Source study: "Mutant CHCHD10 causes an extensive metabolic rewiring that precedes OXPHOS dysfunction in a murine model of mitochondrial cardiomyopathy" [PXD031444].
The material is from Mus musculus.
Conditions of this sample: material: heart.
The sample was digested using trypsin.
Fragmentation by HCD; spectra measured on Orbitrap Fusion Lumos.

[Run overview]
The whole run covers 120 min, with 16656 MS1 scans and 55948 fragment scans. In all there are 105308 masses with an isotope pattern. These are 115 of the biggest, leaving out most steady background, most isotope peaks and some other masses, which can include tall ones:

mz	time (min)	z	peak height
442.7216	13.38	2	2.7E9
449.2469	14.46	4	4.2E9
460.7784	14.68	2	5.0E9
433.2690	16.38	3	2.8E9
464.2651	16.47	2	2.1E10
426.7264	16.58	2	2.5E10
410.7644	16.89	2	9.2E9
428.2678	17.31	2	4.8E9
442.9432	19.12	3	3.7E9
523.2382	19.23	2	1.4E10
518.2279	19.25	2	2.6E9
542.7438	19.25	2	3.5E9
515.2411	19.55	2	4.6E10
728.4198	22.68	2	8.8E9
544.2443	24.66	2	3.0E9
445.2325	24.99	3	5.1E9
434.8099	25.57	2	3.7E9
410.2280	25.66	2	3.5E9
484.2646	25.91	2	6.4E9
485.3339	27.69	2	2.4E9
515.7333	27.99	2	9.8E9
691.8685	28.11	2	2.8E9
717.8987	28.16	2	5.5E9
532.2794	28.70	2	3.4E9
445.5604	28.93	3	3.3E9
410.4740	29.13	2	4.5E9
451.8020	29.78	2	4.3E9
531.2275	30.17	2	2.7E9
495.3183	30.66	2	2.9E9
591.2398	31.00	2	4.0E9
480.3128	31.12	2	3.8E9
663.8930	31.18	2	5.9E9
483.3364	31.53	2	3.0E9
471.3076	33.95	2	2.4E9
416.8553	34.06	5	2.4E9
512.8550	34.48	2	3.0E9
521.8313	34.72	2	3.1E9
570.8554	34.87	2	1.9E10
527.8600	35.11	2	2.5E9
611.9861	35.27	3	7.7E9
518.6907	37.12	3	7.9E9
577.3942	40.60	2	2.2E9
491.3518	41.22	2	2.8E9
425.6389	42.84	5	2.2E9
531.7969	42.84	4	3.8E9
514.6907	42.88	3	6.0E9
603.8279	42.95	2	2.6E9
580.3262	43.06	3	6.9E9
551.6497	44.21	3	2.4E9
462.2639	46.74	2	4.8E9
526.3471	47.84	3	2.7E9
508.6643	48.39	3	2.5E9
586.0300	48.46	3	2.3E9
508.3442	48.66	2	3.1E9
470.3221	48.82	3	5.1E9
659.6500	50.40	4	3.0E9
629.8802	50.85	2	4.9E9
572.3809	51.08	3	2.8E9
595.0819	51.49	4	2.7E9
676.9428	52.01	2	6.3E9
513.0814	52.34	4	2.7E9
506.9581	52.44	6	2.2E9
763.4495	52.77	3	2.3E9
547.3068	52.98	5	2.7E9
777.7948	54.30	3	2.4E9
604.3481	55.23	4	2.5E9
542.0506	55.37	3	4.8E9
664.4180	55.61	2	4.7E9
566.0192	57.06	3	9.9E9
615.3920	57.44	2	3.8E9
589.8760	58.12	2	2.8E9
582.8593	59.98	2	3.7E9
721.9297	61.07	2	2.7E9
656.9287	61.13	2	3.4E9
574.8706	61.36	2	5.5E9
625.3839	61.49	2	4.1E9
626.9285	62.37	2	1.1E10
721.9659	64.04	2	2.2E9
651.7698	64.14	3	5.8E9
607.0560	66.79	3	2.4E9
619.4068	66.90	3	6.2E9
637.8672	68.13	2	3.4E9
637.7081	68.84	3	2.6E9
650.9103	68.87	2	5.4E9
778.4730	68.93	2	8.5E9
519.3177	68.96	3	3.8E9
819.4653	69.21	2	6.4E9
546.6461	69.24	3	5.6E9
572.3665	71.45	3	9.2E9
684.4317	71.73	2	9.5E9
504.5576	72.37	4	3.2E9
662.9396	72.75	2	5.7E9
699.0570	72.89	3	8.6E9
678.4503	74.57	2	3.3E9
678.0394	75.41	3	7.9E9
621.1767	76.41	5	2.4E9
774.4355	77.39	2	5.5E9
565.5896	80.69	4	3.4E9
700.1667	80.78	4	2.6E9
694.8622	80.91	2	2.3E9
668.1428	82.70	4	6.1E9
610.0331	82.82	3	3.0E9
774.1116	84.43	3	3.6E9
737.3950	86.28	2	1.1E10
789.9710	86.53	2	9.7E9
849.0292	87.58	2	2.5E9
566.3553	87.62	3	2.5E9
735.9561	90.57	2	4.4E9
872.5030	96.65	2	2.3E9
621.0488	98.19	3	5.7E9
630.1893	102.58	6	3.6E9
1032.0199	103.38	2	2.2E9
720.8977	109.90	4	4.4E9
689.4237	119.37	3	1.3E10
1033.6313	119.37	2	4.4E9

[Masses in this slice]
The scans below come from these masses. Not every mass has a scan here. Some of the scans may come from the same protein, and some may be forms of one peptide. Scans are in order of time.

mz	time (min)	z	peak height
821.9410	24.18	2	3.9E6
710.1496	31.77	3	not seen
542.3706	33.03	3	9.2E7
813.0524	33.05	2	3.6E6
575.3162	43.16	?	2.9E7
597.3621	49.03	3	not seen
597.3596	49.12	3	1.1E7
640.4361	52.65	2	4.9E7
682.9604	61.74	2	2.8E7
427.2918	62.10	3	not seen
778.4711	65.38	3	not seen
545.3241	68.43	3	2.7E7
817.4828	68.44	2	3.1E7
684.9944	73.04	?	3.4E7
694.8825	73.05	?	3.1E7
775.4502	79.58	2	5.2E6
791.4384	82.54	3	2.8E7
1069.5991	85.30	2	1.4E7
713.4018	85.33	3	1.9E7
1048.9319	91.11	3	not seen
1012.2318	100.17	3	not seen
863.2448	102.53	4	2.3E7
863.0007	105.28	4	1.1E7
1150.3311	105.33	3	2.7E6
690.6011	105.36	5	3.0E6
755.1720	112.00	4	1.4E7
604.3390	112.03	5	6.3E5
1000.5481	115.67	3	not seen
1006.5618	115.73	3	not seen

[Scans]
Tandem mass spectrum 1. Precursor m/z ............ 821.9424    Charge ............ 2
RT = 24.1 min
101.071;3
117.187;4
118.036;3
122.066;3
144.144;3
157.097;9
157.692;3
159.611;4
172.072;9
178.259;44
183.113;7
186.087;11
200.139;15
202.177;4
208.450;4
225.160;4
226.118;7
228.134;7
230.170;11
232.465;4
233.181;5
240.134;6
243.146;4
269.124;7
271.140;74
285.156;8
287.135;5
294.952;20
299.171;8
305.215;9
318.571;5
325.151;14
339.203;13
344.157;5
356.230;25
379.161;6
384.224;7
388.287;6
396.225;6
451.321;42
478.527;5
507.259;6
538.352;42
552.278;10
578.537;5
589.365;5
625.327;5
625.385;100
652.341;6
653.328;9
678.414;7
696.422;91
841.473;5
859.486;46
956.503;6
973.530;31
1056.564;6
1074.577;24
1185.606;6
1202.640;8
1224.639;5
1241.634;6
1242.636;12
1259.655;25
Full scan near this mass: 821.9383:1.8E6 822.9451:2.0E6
ID: VGNIGQTNYASSK(+304.21)
Match confidence: 0.99
From: (3R)-3-hydroxyacyl-CoA dehydrogenase (Hsd17b8, P50171)
Assigned peaks: 101.071 Imm-Q, 157.097 b2, 172.072 internal-GN, 186.087 internal-GQ, 200.139 internal-NI-CO, 228.134 internal-NI, 243.146 a3, 269.124 internal-GQT-H2O, 271.140 b3, 285.156 internal-GNI, 287.135 internal-GQT, 299.171 internal-IGQ, 305.215 cleaved tag, 344.157 internal-QTN, 356.230 a4, 379.161 internal-TNY, 384.224 b4, 451.321 y1, 538.352 y2, 552.278 b6-NH3, 625.385 y3, 652.341 b7-H2O, 653.328 b7-NH3, 678.414 y4-H2O, 696.422 y4, 841.473 y5-H2O, 859.486 y5, 956.503 y6-NH3, 973.530 y6, 1056.564 y7-H2O, 1074.577 y7, 1185.606 y8-NH3, 1202.640 y8, 1242.636 y9-NH3, 1259.655 y9

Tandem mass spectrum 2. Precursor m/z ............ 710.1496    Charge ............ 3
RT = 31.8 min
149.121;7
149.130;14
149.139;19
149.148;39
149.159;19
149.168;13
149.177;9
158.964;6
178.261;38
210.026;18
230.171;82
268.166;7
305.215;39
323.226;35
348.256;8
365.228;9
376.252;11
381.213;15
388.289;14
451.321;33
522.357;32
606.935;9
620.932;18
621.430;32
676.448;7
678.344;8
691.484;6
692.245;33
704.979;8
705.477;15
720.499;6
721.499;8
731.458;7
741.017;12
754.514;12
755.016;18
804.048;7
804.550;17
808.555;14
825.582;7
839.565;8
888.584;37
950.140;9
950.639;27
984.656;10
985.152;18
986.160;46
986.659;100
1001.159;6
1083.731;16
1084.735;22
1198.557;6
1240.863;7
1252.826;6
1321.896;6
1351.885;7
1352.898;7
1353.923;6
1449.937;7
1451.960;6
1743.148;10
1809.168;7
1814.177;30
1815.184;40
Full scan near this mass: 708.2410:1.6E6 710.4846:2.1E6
ID: (+304.21)-AK(+304.21)K(+304.21)PAVVAK(+304.21)
Match confidence: 0.99
From: Elongation factor 1-beta (Eef1b, O70251)
Assigned peaks: 268.166 internal-PAV, 305.215 cleaved tag, 348.256 a1, 376.252 b1, 451.321 y1, 522.357 y2, 620.932 b3(2+), 621.430 y3, 704.979 b5(2+), 720.499 y4, 754.514 b6(2+), 755.016 b6(2+) 13C, 804.048 b7(2+), 808.555 b2, 839.565 b8(2+), 888.584 y6, 1240.863 b3

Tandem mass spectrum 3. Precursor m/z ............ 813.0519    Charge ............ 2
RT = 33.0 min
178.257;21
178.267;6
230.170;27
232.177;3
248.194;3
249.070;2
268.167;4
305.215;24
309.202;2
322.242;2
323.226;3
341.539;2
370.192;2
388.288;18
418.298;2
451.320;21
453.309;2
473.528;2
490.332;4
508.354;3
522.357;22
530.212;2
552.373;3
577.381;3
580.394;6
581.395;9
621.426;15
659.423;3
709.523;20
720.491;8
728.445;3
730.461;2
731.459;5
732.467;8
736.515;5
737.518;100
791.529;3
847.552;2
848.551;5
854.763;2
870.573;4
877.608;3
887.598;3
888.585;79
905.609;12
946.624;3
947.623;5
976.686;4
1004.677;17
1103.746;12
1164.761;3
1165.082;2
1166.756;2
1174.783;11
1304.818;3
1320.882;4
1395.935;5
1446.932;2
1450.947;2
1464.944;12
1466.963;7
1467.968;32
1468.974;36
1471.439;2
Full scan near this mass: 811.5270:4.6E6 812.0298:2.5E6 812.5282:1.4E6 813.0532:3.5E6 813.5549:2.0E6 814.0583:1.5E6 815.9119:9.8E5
Relative to scan 2, the neutral mass is about 503.34 Da lighter. Shared peaks include scan 2's y1, y2, y3, y4 and y6. Moved by the same mass, divided by the ion's charge: scan 2's b3 to 737.518 (b1 here), b7(2+) to 552.373 (b5(2+) here).
ID: (+304.21)-K(+304.21)PAVVAK(+304.21)
Match confidence: 0.99
From: Elongation factor 1-beta (Eef1b, O70251)
Assigned peaks: 268.167 internal-PAV, 305.215 cleaved tag, 451.320 y1, 522.357 y2, 552.373 b5(2+), 621.426 y3, 709.523 a1, 720.491 y4, 737.518 b1, 791.529 y5, 877.608 a3, 887.598 b3-H2O, 888.585 y6, 905.609 b3, 976.686 a4, 1004.677 b4, 1103.746 b5, 1174.783 b6

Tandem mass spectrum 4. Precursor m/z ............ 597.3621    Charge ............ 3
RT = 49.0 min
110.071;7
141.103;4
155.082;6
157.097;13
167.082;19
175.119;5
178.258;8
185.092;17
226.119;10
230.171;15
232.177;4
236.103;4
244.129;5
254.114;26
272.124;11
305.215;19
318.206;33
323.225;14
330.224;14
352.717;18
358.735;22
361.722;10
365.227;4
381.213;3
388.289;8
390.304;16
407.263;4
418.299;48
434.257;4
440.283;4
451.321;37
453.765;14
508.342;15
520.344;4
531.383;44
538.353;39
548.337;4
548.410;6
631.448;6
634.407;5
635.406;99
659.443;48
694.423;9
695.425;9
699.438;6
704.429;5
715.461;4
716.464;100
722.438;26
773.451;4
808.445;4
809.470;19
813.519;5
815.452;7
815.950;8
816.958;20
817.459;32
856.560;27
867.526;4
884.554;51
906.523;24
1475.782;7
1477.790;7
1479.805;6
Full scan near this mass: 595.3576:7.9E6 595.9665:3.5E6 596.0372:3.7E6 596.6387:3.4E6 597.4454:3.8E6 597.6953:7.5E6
ID: (+304.21)-LLQGPAPSSPSK(+304.21)
Match confidence: 0.99
From: PGC-1 and ERR-induced regulator in muscle protein 1 (Perm1, Q149B8)
Assigned peaks: 155.082 internal-GP, 157.097 internal-PS-CO, 167.082 internal-PS-H2O, 185.092 internal-PS, 226.119 internal-GPA, 254.114 internal-PSS-H2O, 272.124 internal-PSS, 305.215 cleaved tag, 318.206 y3(2+), 352.717 y4-H2O(2+), 361.722 y4(2+), 390.304 a1, 418.299 b1, 451.321 y1, 453.765 y6(2+), 520.344 y2-H2O, 531.383 b2, 538.353 y2, 631.448 a3, 635.406 y3, 659.443 b3, 699.438 b4-NH3, 704.429 y4-H2O, 716.464 b4, 722.438 y4, 809.470 y5, 813.519 b5, 856.560 a6, 867.526 b6-NH3, 884.554 b6, 906.523 y6

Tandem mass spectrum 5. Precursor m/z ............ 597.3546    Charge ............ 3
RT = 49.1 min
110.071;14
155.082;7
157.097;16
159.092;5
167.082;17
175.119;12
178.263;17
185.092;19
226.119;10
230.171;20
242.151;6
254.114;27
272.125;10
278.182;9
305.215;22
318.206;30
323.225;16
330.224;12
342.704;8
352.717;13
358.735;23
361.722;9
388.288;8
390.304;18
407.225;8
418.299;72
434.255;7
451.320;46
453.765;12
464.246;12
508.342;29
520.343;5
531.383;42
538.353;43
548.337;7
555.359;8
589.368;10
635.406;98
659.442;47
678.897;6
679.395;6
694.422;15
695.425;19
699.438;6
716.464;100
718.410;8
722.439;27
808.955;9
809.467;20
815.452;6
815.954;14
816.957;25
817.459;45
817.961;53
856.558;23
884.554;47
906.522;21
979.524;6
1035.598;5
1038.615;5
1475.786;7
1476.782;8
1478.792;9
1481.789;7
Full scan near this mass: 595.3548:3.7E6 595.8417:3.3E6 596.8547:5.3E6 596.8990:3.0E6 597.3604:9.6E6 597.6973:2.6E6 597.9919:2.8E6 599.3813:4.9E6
Same precursor as scan 4 and at about the same time. The peaks in common include that scan's y2, y3, y3(2+), y4, y4(2+), y5, y6 and y6(2+).
ID: (+304.21)-LLQGPAPSSPSK(+304.21)
Match confidence: 0.90
From: PGC-1 and ERR-induced regulator in muscle protein 1 (Perm1, Q149B8)
Assigned peaks: 155.082 internal-GP, 157.097 internal-PS-CO, 167.082 internal-PS-H2O, 185.092 internal-PS, 226.119 internal-GPA, 242.151 internal-LQ, 254.114 internal-PSS-H2O, 272.125 internal-PSS, 305.215 cleaved tag, 318.206 y3(2+), 352.717 y4-H2O(2+), 361.722 y4(2+), 390.304 a1, 418.299 b1, 451.320 y1, 453.765 y6(2+), 520.343 y2-H2O, 531.383 b2, 538.353 y2, 635.406 y3, 659.442 b3, 699.438 b4-NH3, 716.464 b4, 722.439 y4, 809.467 y5, 856.558 a6, 884.554 b6, 906.522 y6

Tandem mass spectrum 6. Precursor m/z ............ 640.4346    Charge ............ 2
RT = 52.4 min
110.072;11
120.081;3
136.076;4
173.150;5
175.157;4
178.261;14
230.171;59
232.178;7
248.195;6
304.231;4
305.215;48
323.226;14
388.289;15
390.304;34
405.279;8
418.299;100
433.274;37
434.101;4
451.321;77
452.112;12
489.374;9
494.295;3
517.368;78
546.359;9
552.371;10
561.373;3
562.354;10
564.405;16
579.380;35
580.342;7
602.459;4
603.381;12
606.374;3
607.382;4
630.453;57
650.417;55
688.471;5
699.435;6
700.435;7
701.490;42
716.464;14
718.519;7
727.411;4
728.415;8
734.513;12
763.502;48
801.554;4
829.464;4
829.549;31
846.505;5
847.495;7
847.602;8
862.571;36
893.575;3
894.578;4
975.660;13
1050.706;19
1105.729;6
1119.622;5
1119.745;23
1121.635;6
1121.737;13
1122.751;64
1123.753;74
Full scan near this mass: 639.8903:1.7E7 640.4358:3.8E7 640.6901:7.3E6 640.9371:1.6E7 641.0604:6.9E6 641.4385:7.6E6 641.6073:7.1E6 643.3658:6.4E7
ID: (+304.21)-LGAGLIK(+304.21)
Match confidence: 0.95
From: Lipase maturation factor 1 (Lmf1, Q3U3R4)
Assigned peaks: 305.215 cleaved tag, 390.304 a1, 418.299 b1, 451.321 y1, 546.359 b3, 564.405 y2, 603.381 b4, 688.471 a5, 716.464 b5, 734.513 y4, 801.554 a6, 829.549 b6, 862.571 y6

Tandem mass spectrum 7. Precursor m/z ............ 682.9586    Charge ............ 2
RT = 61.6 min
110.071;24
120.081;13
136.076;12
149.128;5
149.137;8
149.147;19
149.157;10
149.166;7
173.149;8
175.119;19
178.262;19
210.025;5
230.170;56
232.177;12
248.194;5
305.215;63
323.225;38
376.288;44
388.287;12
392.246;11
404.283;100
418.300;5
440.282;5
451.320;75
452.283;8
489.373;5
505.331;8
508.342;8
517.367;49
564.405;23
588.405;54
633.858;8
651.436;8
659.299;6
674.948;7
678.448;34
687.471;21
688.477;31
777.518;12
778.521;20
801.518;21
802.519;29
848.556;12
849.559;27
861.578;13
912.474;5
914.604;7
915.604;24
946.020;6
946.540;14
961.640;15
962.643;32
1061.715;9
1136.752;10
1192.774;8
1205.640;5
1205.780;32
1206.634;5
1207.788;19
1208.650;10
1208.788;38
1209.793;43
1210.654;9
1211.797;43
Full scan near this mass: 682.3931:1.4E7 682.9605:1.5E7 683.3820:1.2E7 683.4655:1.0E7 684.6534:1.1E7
ID: (+304.21)-VIAVNLK(+304.21)
Match confidence: 0.99
From: (3R)-3-hydroxyacyl-CoA dehydrogenase (Hsd17b8, P50171)
Assigned peaks: 305.215 cleaved tag, 376.288 a1, 404.283 b1, 451.320 y1, 489.373 a2, 517.367 b2, 564.405 y2, 588.405 b3, 678.448 y3, 687.471 b4, 777.518 y4, 801.518 b5, 848.556 y5, 914.604 b6, 961.640 y6

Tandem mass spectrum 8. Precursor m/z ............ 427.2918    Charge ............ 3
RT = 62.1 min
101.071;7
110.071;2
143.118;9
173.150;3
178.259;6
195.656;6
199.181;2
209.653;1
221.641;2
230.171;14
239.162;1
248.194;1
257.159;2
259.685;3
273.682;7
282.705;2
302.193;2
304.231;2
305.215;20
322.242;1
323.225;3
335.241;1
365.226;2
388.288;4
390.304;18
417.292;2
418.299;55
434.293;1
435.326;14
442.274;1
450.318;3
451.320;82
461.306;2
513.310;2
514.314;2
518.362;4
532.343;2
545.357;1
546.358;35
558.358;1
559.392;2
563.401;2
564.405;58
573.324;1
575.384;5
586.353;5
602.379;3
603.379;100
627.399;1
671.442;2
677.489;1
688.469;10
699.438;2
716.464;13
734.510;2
The same neutral mass as scan 6, at another charge, but 10 min later. Shared peaks include that scan's b1, b3, b4, b5, y1, y2 and y4.
ID: (+304.21)-LGAGLIK(+304.21)
Match confidence: 0.95
From: Lipase maturation factor 1 (Lmf1, Q3U3R4)
Assigned peaks: 282.705 y2(2+), 305.215 cleaved tag, 390.304 a1, 418.299 b1, 434.293 y1-NH3, 451.320 y1, 518.362 a3, 546.358 b3, 564.405 y2, 575.384 a4, 603.379 b4, 677.489 y3, 688.469 a5, 716.464 b5, 734.510 y4

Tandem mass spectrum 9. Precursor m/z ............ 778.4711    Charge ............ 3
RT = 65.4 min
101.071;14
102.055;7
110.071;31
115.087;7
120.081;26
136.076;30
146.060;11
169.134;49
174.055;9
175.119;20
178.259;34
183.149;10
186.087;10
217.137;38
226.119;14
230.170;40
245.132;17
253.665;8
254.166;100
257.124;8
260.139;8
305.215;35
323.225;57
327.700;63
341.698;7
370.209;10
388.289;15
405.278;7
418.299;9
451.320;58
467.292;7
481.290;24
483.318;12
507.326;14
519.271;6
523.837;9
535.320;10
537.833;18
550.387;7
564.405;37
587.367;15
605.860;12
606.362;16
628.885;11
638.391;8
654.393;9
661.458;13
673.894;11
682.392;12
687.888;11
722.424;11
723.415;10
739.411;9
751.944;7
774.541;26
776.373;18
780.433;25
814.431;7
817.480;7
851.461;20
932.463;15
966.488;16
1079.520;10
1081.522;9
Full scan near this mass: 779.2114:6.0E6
ID: no confident match

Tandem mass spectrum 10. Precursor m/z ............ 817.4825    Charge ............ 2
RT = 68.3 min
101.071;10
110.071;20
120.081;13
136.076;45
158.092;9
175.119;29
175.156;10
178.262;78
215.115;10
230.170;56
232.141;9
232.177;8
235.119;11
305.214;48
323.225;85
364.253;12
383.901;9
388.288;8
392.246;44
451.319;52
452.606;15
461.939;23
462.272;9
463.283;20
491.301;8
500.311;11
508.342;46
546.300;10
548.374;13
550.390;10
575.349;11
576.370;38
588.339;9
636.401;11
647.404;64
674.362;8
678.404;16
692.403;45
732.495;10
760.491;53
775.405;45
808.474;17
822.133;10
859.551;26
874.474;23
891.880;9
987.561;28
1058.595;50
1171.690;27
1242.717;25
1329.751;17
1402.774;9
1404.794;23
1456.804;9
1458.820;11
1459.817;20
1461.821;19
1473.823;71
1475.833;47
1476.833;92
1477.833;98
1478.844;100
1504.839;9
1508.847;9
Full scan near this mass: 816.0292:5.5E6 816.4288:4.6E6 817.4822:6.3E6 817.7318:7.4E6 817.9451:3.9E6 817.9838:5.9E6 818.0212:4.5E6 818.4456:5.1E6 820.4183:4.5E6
ID: (+304.21)-SALALVTGAGSGIGR
Match confidence: 0.99
From: (3R)-3-hydroxyacyl-CoA dehydrogenase (Hsd17b8, P50171)
Assigned peaks: 158.092 y1-NH3, 175.119 y1, 215.115 y2-NH3, 232.141 y2, 305.214 cleaved tag, 364.253 a1, 392.246 b1, 463.283 b2, 546.300 y6, 548.374 a3, 576.370 b3, 647.404 b4, 674.362 y8, 732.495 a5, 760.491 b5, 775.405 y9, 808.474 p-H2O(2+), 859.551 b6, 874.474 y10, 987.561 y11, 1058.595 y12, 1171.690 y13, 1242.717 y14

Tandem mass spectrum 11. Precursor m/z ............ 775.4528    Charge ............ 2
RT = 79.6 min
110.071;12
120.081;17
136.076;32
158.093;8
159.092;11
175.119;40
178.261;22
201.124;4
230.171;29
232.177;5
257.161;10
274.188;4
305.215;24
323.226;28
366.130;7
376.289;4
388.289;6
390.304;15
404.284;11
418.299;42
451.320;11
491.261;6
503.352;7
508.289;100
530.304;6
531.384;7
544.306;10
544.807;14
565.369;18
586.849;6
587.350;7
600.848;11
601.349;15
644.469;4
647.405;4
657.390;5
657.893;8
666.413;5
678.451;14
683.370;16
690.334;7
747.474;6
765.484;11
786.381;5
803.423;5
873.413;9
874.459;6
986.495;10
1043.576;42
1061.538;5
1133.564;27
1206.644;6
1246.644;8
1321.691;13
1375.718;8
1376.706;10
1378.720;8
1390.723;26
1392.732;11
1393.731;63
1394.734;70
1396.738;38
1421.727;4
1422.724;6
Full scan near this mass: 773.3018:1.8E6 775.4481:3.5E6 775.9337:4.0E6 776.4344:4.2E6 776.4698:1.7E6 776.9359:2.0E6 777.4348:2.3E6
ID: no reliable match
Part of the spectrum fits: (+304.21)-LFLSYDYAVR, charge 2, m/z 775.93; its peaks: 175.119 y1, 274.188 y2, 508.289 y4, 565.369 b2, 678.451 b3, 765.484 b4, 786.381 y6, 873.413 y7, 986.495 y8, 1043.576 b6, 1133.564 y9, 1206.644 b7

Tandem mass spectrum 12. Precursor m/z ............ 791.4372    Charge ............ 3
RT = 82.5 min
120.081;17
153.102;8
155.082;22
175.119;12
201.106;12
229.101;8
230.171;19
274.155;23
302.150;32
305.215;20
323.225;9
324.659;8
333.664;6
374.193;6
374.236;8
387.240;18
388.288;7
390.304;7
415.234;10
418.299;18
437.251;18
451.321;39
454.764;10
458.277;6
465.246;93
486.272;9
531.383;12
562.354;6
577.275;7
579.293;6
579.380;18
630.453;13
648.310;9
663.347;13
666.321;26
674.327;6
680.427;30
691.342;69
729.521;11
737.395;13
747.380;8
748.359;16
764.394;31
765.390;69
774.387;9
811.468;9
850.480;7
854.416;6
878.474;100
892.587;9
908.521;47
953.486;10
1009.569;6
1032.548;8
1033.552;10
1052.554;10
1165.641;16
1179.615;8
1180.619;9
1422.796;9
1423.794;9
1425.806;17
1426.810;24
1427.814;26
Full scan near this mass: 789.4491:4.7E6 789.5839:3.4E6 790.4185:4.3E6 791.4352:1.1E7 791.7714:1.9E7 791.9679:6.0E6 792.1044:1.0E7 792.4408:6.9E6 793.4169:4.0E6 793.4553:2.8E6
ID: (+304.21)-C(+57.02)NSVLPGFIATPMTQK(+304.21)
Match confidence: 0.99
From: (3R)-3-hydroxyacyl-CoA dehydrogenase (Hsd17b8, P50171)
Assigned peaks: 120.081 Imm-F, 155.082 internal-PG, 201.106 internal-PM-CO, 229.101 internal-PM, 302.150 internal-PGF, 305.215 cleaved tag, 415.234 internal-LPGF, 437.251 a1, 451.321 y1, 454.764 y5(2+), 465.246 b1, 486.272 internal-PGFIA, 562.354 y2-NH3, 579.293 b2, 579.380 y2, 648.310 b3-H2O, 666.321 b3, 680.427 y3, 737.395 a4, 747.380 b4-H2O, 748.359 b4-NH3, 765.390 b4, 811.468 y4, 850.480 a5, 878.474 b5, 908.521 y5, 1009.569 y6, 1032.548 b7, 1033.552 b7 13C, 1179.615 b8, 1180.619 b8 13C

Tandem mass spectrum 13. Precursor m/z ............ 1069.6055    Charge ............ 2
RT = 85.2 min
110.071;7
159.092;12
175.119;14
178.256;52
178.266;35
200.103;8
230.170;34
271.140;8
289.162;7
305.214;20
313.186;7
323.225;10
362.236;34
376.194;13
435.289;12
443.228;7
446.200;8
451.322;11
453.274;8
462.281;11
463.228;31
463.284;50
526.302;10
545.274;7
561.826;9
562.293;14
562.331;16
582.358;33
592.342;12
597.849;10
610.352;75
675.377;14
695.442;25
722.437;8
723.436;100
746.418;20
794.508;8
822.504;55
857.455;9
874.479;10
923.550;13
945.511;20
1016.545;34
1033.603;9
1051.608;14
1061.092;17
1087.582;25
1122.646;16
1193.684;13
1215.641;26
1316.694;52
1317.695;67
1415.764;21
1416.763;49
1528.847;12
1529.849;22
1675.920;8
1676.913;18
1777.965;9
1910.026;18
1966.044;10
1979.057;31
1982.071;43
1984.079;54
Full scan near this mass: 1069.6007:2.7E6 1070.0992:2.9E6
ID: (+304.21)-GTFLVTQAAAQALVSSGGR
Match confidence: 0.90
From: (3R)-3-hydroxyacyl-CoA dehydrogenase (Hsd17b8, P50171)
Assigned peaks: 175.119 y1, 200.103 internal-QA, 271.140 internal-QAA, 289.162 y3, 305.214 cleaved tag, 313.186 internal-QAL, 362.236 b1, 376.194 y4, 435.289 a2, 446.200 y5-NH3, 463.228 y5, 463.284 b2, 545.274 y6-NH3, 562.293 y6, 582.358 a3, 592.342 b3-H2O, 610.352 b3, 675.377 y7, 695.442 a4, 723.436 b4, 746.418 y8, 794.508 a5, 822.504 b5, 857.455 y9-NH3, 874.479 y9, 923.550 b6, 945.511 y10, 1016.545 y11, 1033.603 b7-H2O, 1051.608 b7, 1061.092 p-NH3(2+), 1087.582 y12, 1122.646 b8, 1193.684 b9, 1215.641 y13, 1316.694 y14, 1317.695 y14 13C, 1415.764 y15, 1528.847 y16, 1675.920 y17

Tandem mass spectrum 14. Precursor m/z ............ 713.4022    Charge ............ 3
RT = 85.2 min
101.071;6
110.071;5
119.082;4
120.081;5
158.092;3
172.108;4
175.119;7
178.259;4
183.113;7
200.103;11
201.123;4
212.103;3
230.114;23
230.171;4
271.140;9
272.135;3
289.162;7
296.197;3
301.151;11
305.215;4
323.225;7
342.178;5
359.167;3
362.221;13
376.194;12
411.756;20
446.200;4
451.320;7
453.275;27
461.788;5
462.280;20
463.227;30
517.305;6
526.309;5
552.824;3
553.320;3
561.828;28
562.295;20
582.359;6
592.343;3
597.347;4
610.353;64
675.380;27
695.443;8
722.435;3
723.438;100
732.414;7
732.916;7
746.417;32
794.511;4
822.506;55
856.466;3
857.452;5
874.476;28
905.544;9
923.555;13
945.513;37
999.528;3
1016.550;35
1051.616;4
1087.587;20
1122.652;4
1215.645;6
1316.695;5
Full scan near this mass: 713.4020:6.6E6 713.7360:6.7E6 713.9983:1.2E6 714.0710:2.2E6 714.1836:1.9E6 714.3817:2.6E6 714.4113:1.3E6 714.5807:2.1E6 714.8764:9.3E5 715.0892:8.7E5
Same neutral mass as scan 13, in a different charge state and at about the same time. Recurring here: scan 13's y7, y8, y9, y10, y11, y12, y13 and y14.
ID: (+304.21)-GTFLVTQAAAQALVSSGGR
Match confidence: 0.99
From: (3R)-3-hydroxyacyl-CoA dehydrogenase (Hsd17b8, P50171)
Assigned peaks: 101.071 Imm-Q, 120.081 Imm-F, 158.092 y1-NH3, 172.108 internal-QA-CO, 175.119 y1, 183.113 internal-VT-H2O, 200.103 internal-QA, 201.123 internal-VT, 212.103 internal-TQ-H2O, 230.114 internal-TQ, 271.140 internal-QAA, 272.135 y3-NH3, 289.162 y3, 301.151 internal-TQA, 305.215 cleaved tag, 342.178 internal-QAAA, 359.167 y4-NH3, 376.194 y4, 446.200 y5-NH3, 463.227 y5, 562.295 y6, 582.359 a3, 592.343 b3-H2O, 610.353 b3, 675.380 y7, 695.443 a4, 723.438 b4, 746.417 y8, 794.511 a5, 822.506 b5, 856.466 y9-H2O, 857.452 y9-NH3, 874.476 y9, 905.544 b6-H2O, 923.555 b6, 945.513 y10, 999.528 y11-NH3, 1016.550 y11, 1051.616 b7, 1087.587 y12, 1122.652 b8, 1215.645 y13, 1316.695 y14

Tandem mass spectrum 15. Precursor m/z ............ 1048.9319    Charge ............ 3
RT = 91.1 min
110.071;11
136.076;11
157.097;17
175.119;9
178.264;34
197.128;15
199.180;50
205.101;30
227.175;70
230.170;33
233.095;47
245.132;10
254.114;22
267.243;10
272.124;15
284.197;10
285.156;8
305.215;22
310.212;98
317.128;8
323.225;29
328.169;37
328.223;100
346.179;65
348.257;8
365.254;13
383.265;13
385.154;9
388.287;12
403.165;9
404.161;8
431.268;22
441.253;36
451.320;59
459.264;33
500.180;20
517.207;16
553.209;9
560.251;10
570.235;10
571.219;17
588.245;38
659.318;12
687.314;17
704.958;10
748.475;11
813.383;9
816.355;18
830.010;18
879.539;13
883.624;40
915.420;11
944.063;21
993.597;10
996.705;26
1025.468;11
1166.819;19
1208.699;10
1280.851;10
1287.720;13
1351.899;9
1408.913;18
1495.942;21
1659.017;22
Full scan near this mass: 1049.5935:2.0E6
ID: IITMLPSSMNAVEVYSGANGILK(+304.21)K(+304.21)
Match confidence: 0.99
From: 3-hydroxyisobutyrate dehydrogenase, mitochondrial (Hibadh, Q99L13)
Assigned peaks: 136.076 Imm-Y, 199.180 a2, 205.101 internal-TM-CO, 227.175 b2, 233.095 internal-TM, 245.132 internal-ML, 254.114 internal-PSS-H2O, 272.124 internal-PSS, 284.197 internal-GIL, 285.156 internal-NAV, 305.215 cleaved tag, 310.212 b3-H2O, 317.128 internal-MNA, 328.169 internal-ITM-H2O, 328.223 b3, 346.179 internal-ITM, 403.165 internal-PSSM, 404.161 internal-SMNA, 431.268 a4, 441.253 b4-H2O, 451.320 y1, 459.264 b4, 517.207 internal-PSSMN, 588.245 internal-PSSMNA, 704.958 y8(2+), 748.475 y9(2+), 830.010 y10(2+), 879.539 y11(2+), 883.624 y2, 944.063 y12(2+), 993.597 y13(2+), 996.705 y3, 1166.819 y5, 1280.851 y6, 1351.899 y7, 1408.913 y8, 1495.942 y9, 1659.017 y10

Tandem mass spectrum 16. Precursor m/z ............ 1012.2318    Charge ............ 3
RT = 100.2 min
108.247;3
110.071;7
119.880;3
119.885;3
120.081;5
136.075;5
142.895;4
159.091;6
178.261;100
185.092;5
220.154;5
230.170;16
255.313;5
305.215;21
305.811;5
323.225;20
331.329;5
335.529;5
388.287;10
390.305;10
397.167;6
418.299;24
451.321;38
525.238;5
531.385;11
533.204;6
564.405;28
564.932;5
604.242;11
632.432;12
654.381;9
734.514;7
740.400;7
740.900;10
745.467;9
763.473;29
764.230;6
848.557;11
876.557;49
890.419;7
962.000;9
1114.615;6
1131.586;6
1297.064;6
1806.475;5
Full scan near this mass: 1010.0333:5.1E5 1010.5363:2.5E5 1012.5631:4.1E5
ID: (+304.21)-IITMLPSSM(+15.99)NAVEVYSGANGILK(+304.21) via the M+2 peak
Match confidence: 0.80
Other contenders: (+304.21)-IITMLP(+15.99)SSMNAVEVYSGANGILK(+304.21) via the M+2 peak, probability 0.10
From: 3-hydroxyisobutyrate dehydrogenase, mitochondrial (Hibadh, Q99L13)
Assigned peaks, taking the likeliest candidate: 136.075 Imm-Y, 185.092 internal-PS, 305.215 cleaved tag, 390.305 a1, 418.299 b1, 451.321 y1, 531.385 b2, 533.204 internal-PSSM(+15.99)N, 564.405 y2, 604.242 internal-PSSM(+15.99)NA, 632.432 b3, 654.381 y10-H2O(2+), 734.514 y4, 745.467 b4-H2O, 763.473 b4, 848.557 y5, 876.557 b5

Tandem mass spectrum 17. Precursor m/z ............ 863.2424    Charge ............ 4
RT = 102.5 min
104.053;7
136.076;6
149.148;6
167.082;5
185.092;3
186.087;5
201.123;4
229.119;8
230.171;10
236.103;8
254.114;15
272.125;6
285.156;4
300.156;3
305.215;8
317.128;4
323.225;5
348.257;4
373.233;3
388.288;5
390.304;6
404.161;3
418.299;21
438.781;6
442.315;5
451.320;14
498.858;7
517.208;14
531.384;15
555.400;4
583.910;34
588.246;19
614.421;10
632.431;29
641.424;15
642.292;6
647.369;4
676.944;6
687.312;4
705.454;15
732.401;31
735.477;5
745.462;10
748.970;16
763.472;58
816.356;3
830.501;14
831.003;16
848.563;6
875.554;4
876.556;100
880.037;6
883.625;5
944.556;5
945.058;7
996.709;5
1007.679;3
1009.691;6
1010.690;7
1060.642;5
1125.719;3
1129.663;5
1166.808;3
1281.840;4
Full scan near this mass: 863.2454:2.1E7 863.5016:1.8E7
Against scan 15, this peptide measures about 305.17 Da heavier. The peaks in common include that scan's y1, y2, y3 and y5.
ID: (+304.21)-IITMLPSSMNAVEVYSGAN(+0.98)GILK(+304.21)K(+304.21)
Match confidence: 0.99
From: 3-hydroxyisobutyrate dehydrogenase, mitochondrial (Hibadh, Q99L13)
Assigned peaks: 104.053 Imm-M, 136.076 Imm-Y, 167.082 internal-PS-H2O, 185.092 internal-PS, 186.087 internal-NA, 201.123 internal-VE-CO, 229.119 internal-VE, 254.114 internal-PSS-H2O, 272.125 internal-PSS, 285.156 internal-NAV, 300.156 internal-AVE, 305.215 cleaved tag, 317.128 internal-MNA, 390.304 a1, 404.161 internal-SMNA, 418.299 b1, 442.315 y2(2+), 451.320 y1, 498.858 y3(2+), 517.208 internal-PSSMN, 531.384 b2, 555.400 y4(2+), 583.910 y5(2+), 588.246 internal-PSSMNA, 614.421 b3-H2O, 632.431 b3, 641.424 y6(2+), 676.944 y7(2+), 705.454 y8(2+), 735.477 a4, 745.462 b4-H2O, 748.970 y9(2+), 763.472 b4, 830.501 y10(2+), 831.003 y10(2+) 13C, 848.563 a5, 876.556 b5, 880.037 y11(2+), 883.625 y2, 944.556 y12(2+), 945.058 y12(2+) 13C, 996.709 y3, 1060.642 b7, 1129.663 b8-H2O, 1166.808 y5, 1281.840 y6

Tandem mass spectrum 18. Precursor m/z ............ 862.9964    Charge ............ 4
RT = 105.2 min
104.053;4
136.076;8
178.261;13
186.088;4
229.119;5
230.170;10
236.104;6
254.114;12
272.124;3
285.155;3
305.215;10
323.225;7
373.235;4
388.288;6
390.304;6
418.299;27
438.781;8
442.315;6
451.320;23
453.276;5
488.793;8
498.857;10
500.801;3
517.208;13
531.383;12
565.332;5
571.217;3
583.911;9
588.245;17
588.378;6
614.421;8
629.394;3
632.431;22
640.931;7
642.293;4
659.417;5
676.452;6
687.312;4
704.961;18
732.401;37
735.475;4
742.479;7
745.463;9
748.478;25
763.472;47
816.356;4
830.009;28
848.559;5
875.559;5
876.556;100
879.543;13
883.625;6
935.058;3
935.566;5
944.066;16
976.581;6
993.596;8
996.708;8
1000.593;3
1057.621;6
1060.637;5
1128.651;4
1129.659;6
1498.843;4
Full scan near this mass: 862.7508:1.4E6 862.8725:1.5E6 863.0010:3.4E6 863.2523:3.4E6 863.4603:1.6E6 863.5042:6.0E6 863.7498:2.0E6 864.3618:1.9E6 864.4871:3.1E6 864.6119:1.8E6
Relative to scan 15, this peptide measures about 304.18 Da heavier. The peaks in common include that scan's y2, y3, y8(2+), y9(2+), y10(2+), y11(2+), y12(2+) and y13(2+).
ID: (+304.21)-IITMLPSSMNAVEVYSGANGILK(+304.21)K(+304.21)
Match confidence: 0.99
From: 3-hydroxyisobutyrate dehydrogenase, mitochondrial (Hibadh, Q99L13)
Assigned peaks: 104.053 Imm-M, 136.076 Imm-Y, 186.088 internal-NA, 229.119 internal-VE, 254.114 internal-PSS-H2O, 272.124 internal-PSS, 285.155 internal-NAV, 305.215 cleaved tag, 390.304 a1, 418.299 b1, 442.315 y2(2+), 451.320 y1, 498.857 y3(2+), 517.208 internal-PSSMN, 531.383 b2, 583.911 y5(2+), 588.245 internal-PSSMNA, 614.421 b3-H2O, 632.431 b3, 640.931 y6(2+), 676.452 y7(2+), 704.961 y8(2+), 735.475 a4, 745.463 b4-H2O, 748.478 y9(2+), 763.472 b4, 830.009 y10(2+), 848.559 a5, 876.556 b5, 879.543 y11(2+), 883.625 y2, 935.058 y12-H2O(2+), 935.566 y12-H2O(2+) 13C, 944.066 y12(2+), 993.596 y13(2+), 996.708 y3, 1060.637 b7, 1129.659 b8-H2O
Apparently also in the isolation window: (+304.21)-IPNIYAIGDVVAGPMLAHK(+304.21), charge 3, m/z 863.17; its peaks: 588.378 y2, 629.394 b3, 659.417 y3, 742.479 b4, 976.581 b6, 1000.593 y6, 1057.621 y7, 1128.651 y8, 1498.843 y12

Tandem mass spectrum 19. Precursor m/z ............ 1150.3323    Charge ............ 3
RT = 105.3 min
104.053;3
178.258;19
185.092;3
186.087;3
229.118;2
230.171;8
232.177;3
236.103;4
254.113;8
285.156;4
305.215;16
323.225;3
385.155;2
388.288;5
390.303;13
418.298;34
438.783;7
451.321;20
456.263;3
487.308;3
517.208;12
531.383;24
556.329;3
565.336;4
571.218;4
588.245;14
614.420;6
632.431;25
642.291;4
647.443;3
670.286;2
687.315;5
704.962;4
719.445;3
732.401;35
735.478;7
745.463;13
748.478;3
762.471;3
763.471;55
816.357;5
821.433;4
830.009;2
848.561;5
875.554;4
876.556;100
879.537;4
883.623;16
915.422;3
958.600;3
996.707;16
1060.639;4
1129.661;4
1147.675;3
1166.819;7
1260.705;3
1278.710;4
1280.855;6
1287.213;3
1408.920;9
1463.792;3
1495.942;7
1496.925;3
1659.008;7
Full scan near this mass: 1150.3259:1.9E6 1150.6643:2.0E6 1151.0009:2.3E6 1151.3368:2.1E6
The same neutral mass as scan 18, at another charge and at about the same time. The peaks in common include scan 18's b7, y1, y2, y3, y8(2+), y9(2+), y10(2+) and y11(2+).
ID: (+304.21)-IITMLPSSMNAVEVYSGANGILK(+304.21)K(+304.21)
Match confidence: 0.99
From: 3-hydroxyisobutyrate dehydrogenase, mitochondrial (Hibadh, Q99L13)
Assigned peaks: 104.053 Imm-M, 185.092 internal-PS, 186.087 internal-NA, 229.118 internal-VE, 285.156 internal-NAV, 305.215 cleaved tag, 390.303 a1, 418.298 b1, 451.321 y1, 517.208 internal-PSSMN, 531.383 b2, 588.245 internal-PSSMNA, 614.420 b3-H2O, 632.431 b3, 704.962 y8(2+), 735.478 a4, 745.463 b4-H2O, 748.478 y9(2+), 763.471 b4, 830.009 y10(2+), 848.561 a5, 876.556 b5, 879.537 y11(2+), 883.623 y2, 996.707 y3, 1060.639 b7, 1129.661 b8-H2O, 1147.675 b8, 1166.819 y5, 1260.705 b9-H2O, 1278.710 b9, 1280.855 y6, 1287.213 y19(2+), 1408.920 y8, 1463.792 b11, 1495.942 y9, 1659.008 y10

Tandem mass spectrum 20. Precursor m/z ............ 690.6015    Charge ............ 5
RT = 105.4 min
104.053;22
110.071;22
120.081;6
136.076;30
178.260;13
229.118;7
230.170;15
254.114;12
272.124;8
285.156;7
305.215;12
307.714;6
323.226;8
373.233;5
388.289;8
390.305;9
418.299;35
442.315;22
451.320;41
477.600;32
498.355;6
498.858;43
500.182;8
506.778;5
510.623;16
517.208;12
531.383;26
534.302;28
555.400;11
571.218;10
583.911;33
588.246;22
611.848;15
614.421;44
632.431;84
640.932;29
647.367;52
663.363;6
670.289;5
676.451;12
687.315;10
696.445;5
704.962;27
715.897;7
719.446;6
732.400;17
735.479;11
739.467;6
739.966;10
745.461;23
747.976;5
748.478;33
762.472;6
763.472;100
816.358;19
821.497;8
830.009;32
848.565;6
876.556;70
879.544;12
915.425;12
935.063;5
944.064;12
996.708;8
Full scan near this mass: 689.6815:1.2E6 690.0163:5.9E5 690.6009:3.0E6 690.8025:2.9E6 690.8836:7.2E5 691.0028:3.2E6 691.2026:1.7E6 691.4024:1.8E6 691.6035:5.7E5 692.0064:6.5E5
The same neutral mass as scan 19, at another charge and at about the same time. Recurring here: scan 19's b4, b5, y1, y3, y8(2+), y9(2+), y10(2+) and y11(2+).
ID: (+304.21)-IITMLPSSMNAVEVYSGANGILK(+304.21)K(+304.21)
Match confidence: 0.99
From: 3-hydroxyisobutyrate dehydrogenase, mitochondrial (Hibadh, Q99L13)
Assigned peaks: 104.053 Imm-M, 136.076 Imm-Y, 229.118 internal-VE, 254.114 internal-PSS-H2O, 272.124 internal-PSS, 285.156 internal-NAV, 305.215 cleaved tag, 390.305 a1, 418.299 b1, 442.315 y2(2+), 451.320 y1, 498.858 y3(2+), 517.208 internal-PSSMN, 531.383 b2, 555.400 y4(2+), 583.911 y5(2+), 588.246 internal-PSSMNA, 614.421 b3-H2O, 632.431 b3, 640.932 y6(2+), 676.451 y7(2+), 696.445 y8-NH3(2+), 704.962 y8(2+), 735.479 a4, 739.467 y9-H2O(2+), 739.966 y9-NH3(2+), 745.461 b4-H2O, 748.478 y9(2+), 763.472 b4, 821.497 y10-NH3(2+), 830.009 y10(2+), 848.565 a5, 876.556 b5, 879.544 y11(2+), 935.063 y12-H2O(2+), 944.064 y12(2+), 996.708 y3

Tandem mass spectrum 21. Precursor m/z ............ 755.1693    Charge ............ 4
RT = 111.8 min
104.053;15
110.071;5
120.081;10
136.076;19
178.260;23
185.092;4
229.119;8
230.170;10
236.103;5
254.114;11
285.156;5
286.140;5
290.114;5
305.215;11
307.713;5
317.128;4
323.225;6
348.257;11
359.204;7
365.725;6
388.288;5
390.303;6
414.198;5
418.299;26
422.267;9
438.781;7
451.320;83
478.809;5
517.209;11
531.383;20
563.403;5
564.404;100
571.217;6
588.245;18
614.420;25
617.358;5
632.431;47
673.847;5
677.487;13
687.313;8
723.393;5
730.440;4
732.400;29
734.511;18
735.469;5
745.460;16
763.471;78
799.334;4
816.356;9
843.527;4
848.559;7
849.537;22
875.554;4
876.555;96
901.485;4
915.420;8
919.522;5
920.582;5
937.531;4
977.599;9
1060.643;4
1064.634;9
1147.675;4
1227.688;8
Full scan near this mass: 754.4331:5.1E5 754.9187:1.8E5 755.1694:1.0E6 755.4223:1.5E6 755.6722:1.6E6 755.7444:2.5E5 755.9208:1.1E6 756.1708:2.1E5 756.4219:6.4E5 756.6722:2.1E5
Against scan 17, this peptide measures about 432.29 Da lighter. Recurring here: that scan's b1, b2, b3, b4, b5, b7 and y1. Moved by the same mass: scan 17's y3 to 564.404 (y2 here), y5 to 734.511 (y4 here), y6 to 849.537 (y5 here).
ID: (+304.21)-IITMLPSSMNAVEVYSGAN(+0.98)GILK(+304.21)
Match confidence: 0.99
From: 3-hydroxyisobutyrate dehydrogenase, mitochondrial (Hibadh, Q99L13)
Assigned peaks: 104.053 Imm-M, 136.076 Imm-Y, 185.092 internal-PS, 229.119 internal-VE, 285.156 internal-NAV, 286.140 internal-N(+0.98)GI, 305.215 cleaved tag, 317.128 internal-MNA, 390.303 a1, 414.198 internal-NAVE, 418.299 b1, 451.320 y1, 517.209 internal-PSSMN, 531.383 b2, 564.404 y2, 588.245 internal-PSSMNA, 614.420 b3-H2O, 632.431 b3, 677.487 y3, 734.511 y4, 745.460 b4-H2O, 763.471 b4, 848.559 a5, 849.537 y5, 876.555 b5, 920.582 y6, 977.599 y7, 1060.643 b7, 1064.634 y8, 1147.675 b8, 1227.688 y9

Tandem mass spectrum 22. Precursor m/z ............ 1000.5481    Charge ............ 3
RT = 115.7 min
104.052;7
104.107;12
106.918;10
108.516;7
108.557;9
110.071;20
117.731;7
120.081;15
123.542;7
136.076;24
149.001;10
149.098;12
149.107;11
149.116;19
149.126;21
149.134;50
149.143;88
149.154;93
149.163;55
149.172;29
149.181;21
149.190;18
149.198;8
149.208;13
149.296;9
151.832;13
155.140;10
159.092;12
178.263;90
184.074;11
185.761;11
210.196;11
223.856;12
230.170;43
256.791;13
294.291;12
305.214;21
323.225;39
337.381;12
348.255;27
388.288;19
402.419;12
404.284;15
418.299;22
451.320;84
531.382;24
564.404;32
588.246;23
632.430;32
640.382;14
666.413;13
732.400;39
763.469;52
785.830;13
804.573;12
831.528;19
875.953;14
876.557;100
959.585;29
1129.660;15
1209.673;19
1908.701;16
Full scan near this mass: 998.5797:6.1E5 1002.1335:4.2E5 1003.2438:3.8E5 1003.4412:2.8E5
ID: (+304.21)-IITMLPSSMNAVEVYSGAN(-17.03)GILK(+304.21)
Match confidence: 0.40
From: 3-hydroxyisobutyrate dehydrogenase, mitochondrial (Hibadh, Q99L13), if the peptide is right
Assigned peaks: 104.052 Imm-M, 136.076 Imm-Y, 305.214 cleaved tag, 418.299 b1, 451.320 y1, 531.382 b2, 564.404 y2, 588.246 internal-PSSMNA, 632.430 b3, 763.469 b4, 831.528 y5, 876.557 b5, 959.585 y7, 1129.660 b8-H2O, 1209.673 y9

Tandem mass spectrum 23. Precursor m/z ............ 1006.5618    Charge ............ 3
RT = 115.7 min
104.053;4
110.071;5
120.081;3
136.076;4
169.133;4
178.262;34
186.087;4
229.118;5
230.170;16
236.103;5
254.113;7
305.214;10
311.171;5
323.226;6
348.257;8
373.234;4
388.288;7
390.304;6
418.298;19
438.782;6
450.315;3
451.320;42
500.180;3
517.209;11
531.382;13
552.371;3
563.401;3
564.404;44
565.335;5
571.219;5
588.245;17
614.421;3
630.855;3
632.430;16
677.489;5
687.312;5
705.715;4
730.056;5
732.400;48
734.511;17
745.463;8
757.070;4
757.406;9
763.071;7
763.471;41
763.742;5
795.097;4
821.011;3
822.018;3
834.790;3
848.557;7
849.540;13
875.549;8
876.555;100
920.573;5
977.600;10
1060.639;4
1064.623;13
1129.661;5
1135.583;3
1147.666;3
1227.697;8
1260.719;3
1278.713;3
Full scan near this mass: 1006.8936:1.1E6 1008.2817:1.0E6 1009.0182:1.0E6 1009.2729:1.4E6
The same neutral mass as scan 21, at another charge, but 4 min later. The peaks in common include scan 21's y2, y3, y4, y5, y6, y7, y8 and y9.
ID: (+304.21)-IITMLPSSMNAVEVYSGAN(+0.98)GILK(+304.21)
Match confidence: 0.98
From: 3-hydroxyisobutyrate dehydrogenase, mitochondrial (Hibadh, Q99L13)
Assigned peaks: 104.053 Imm-M, 136.076 Imm-Y, 186.087 internal-NA, 229.118 internal-VE, 305.214 cleaved tag, 390.304 a1, 418.298 b1, 451.320 y1, 517.209 internal-PSSMN, 531.382 b2, 564.404 y2, 588.245 internal-PSSMNA, 614.421 b3-H2O, 632.430 b3, 677.489 y3, 734.511 y4, 745.463 b4-H2O, 763.471 b4, 848.557 a5, 849.540 y5, 876.555 b5, 920.573 y6, 977.600 y7, 1060.639 b7, 1064.623 y8, 1129.661 b8-H2O, 1147.666 b8, 1227.697 y9, 1278.713 b9

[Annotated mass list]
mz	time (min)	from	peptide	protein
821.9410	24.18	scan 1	VGNIGQTNYASSK(+304.21)	Hsd17b8
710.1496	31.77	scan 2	(+304.21)-AK(+304.21)K(+304.21)PAVVAK(+304.21)	Eef1b
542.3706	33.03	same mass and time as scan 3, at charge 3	(+304.21)-K(+304.21)PAVVAK(+304.21)	Eef1b
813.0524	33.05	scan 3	(+304.21)-K(+304.21)PAVVAK(+304.21)	Eef1b
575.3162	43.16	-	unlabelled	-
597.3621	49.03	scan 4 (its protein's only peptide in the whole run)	(+304.21)-LLQGPAPSSPSK(+304.21)	Perm1 (rests on one peptide)
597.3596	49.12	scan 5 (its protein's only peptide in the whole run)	(+304.21)-LLQGPAPSSPSK(+304.21)	Perm1 (rests on one peptide)
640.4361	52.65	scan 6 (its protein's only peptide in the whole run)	(+304.21)-LGAGLIK(+304.21)	Lmf1 (rests on one peptide)
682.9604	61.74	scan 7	(+304.21)-VIAVNLK(+304.21)	Hsd17b8
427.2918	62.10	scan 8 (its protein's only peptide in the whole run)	(+304.21)-LGAGLIK(+304.21)	Lmf1 (rests on one peptide)
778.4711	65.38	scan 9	unlabelled	-
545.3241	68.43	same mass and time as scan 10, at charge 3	(+304.21)-SALALVTGAGSGIGR	Hsd17b8
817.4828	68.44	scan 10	(+304.21)-SALALVTGAGSGIGR	Hsd17b8
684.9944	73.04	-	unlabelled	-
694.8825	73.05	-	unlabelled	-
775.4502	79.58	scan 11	unlabelled	-
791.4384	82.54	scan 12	(+304.21)-C(+57.02)NSVLPGFIATPMTQK(+304.21)	Hsd17b8
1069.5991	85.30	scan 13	(+304.21)-GTFLVTQAAAQALVSSGGR	Hsd17b8
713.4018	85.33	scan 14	(+304.21)-GTFLVTQAAAQALVSSGGR	Hsd17b8
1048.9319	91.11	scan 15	IITMLPSSMNAVEVYSGANGILK(+304.21)K(+304.21)	Hibadh
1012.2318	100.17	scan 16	(+304.21)-IITMLPSSM(+15.99)NAVEVYSGANGILK(+304.21) via the M+2 peak (site uncertain)	Hibadh
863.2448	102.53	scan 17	(+304.21)-IITMLPSSMNAVEVYSGAN(+0.98)GILK(+304.21)K(+304.21)	Hibadh
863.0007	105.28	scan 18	(+304.21)-IITMLPSSMNAVEVYSGANGILK(+304.21)K(+304.21)	Hibadh
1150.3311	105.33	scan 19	(+304.21)-IITMLPSSMNAVEVYSGANGILK(+304.21)K(+304.21)	Hibadh
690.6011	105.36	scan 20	(+304.21)-IITMLPSSMNAVEVYSGANGILK(+304.21)K(+304.21)	Hibadh
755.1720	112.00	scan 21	(+304.21)-IITMLPSSMNAVEVYSGAN(+0.98)GILK(+304.21)	Hibadh
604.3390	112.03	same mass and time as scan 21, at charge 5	(+304.21)-IITMLPSSMNAVEVYSGAN(+0.98)GILK(+304.21)	Hibadh
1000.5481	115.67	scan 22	(+304.21)-IITMLPSSMNAVEVYSGAN(-17.03)GILK(+304.21) (only a guess)	Hibadh, if the peptide is right
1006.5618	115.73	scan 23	(+304.21)-IITMLPSSMNAVEVYSGAN(+0.98)GILK(+304.21)	Hibadh

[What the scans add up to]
- Scans 1, 7, 10, 12, 13 and 14: 5 peptides of (3R)-3-hydroxyacyl-CoA dehydrogenase (Hsd17b8, P50171). These scans cover residues 9-23, 121-146, 159-171 and 192-207 of its 259 residues.
- Scans 2 and 3: 2 peptides of Elongation factor 1-beta (Eef1b, O70251). These scans cover residues 131-139 of its 225 residues.
- Scans 15, 16, 17, 18, 19, 20, 21 and 23: 2 peptides of 3-hydroxyisobutyrate dehydrogenase, mitochondrial (Hibadh, Q99L13). These scans cover residues 98-121 of its 335 residues. Scan 22 may belong here too.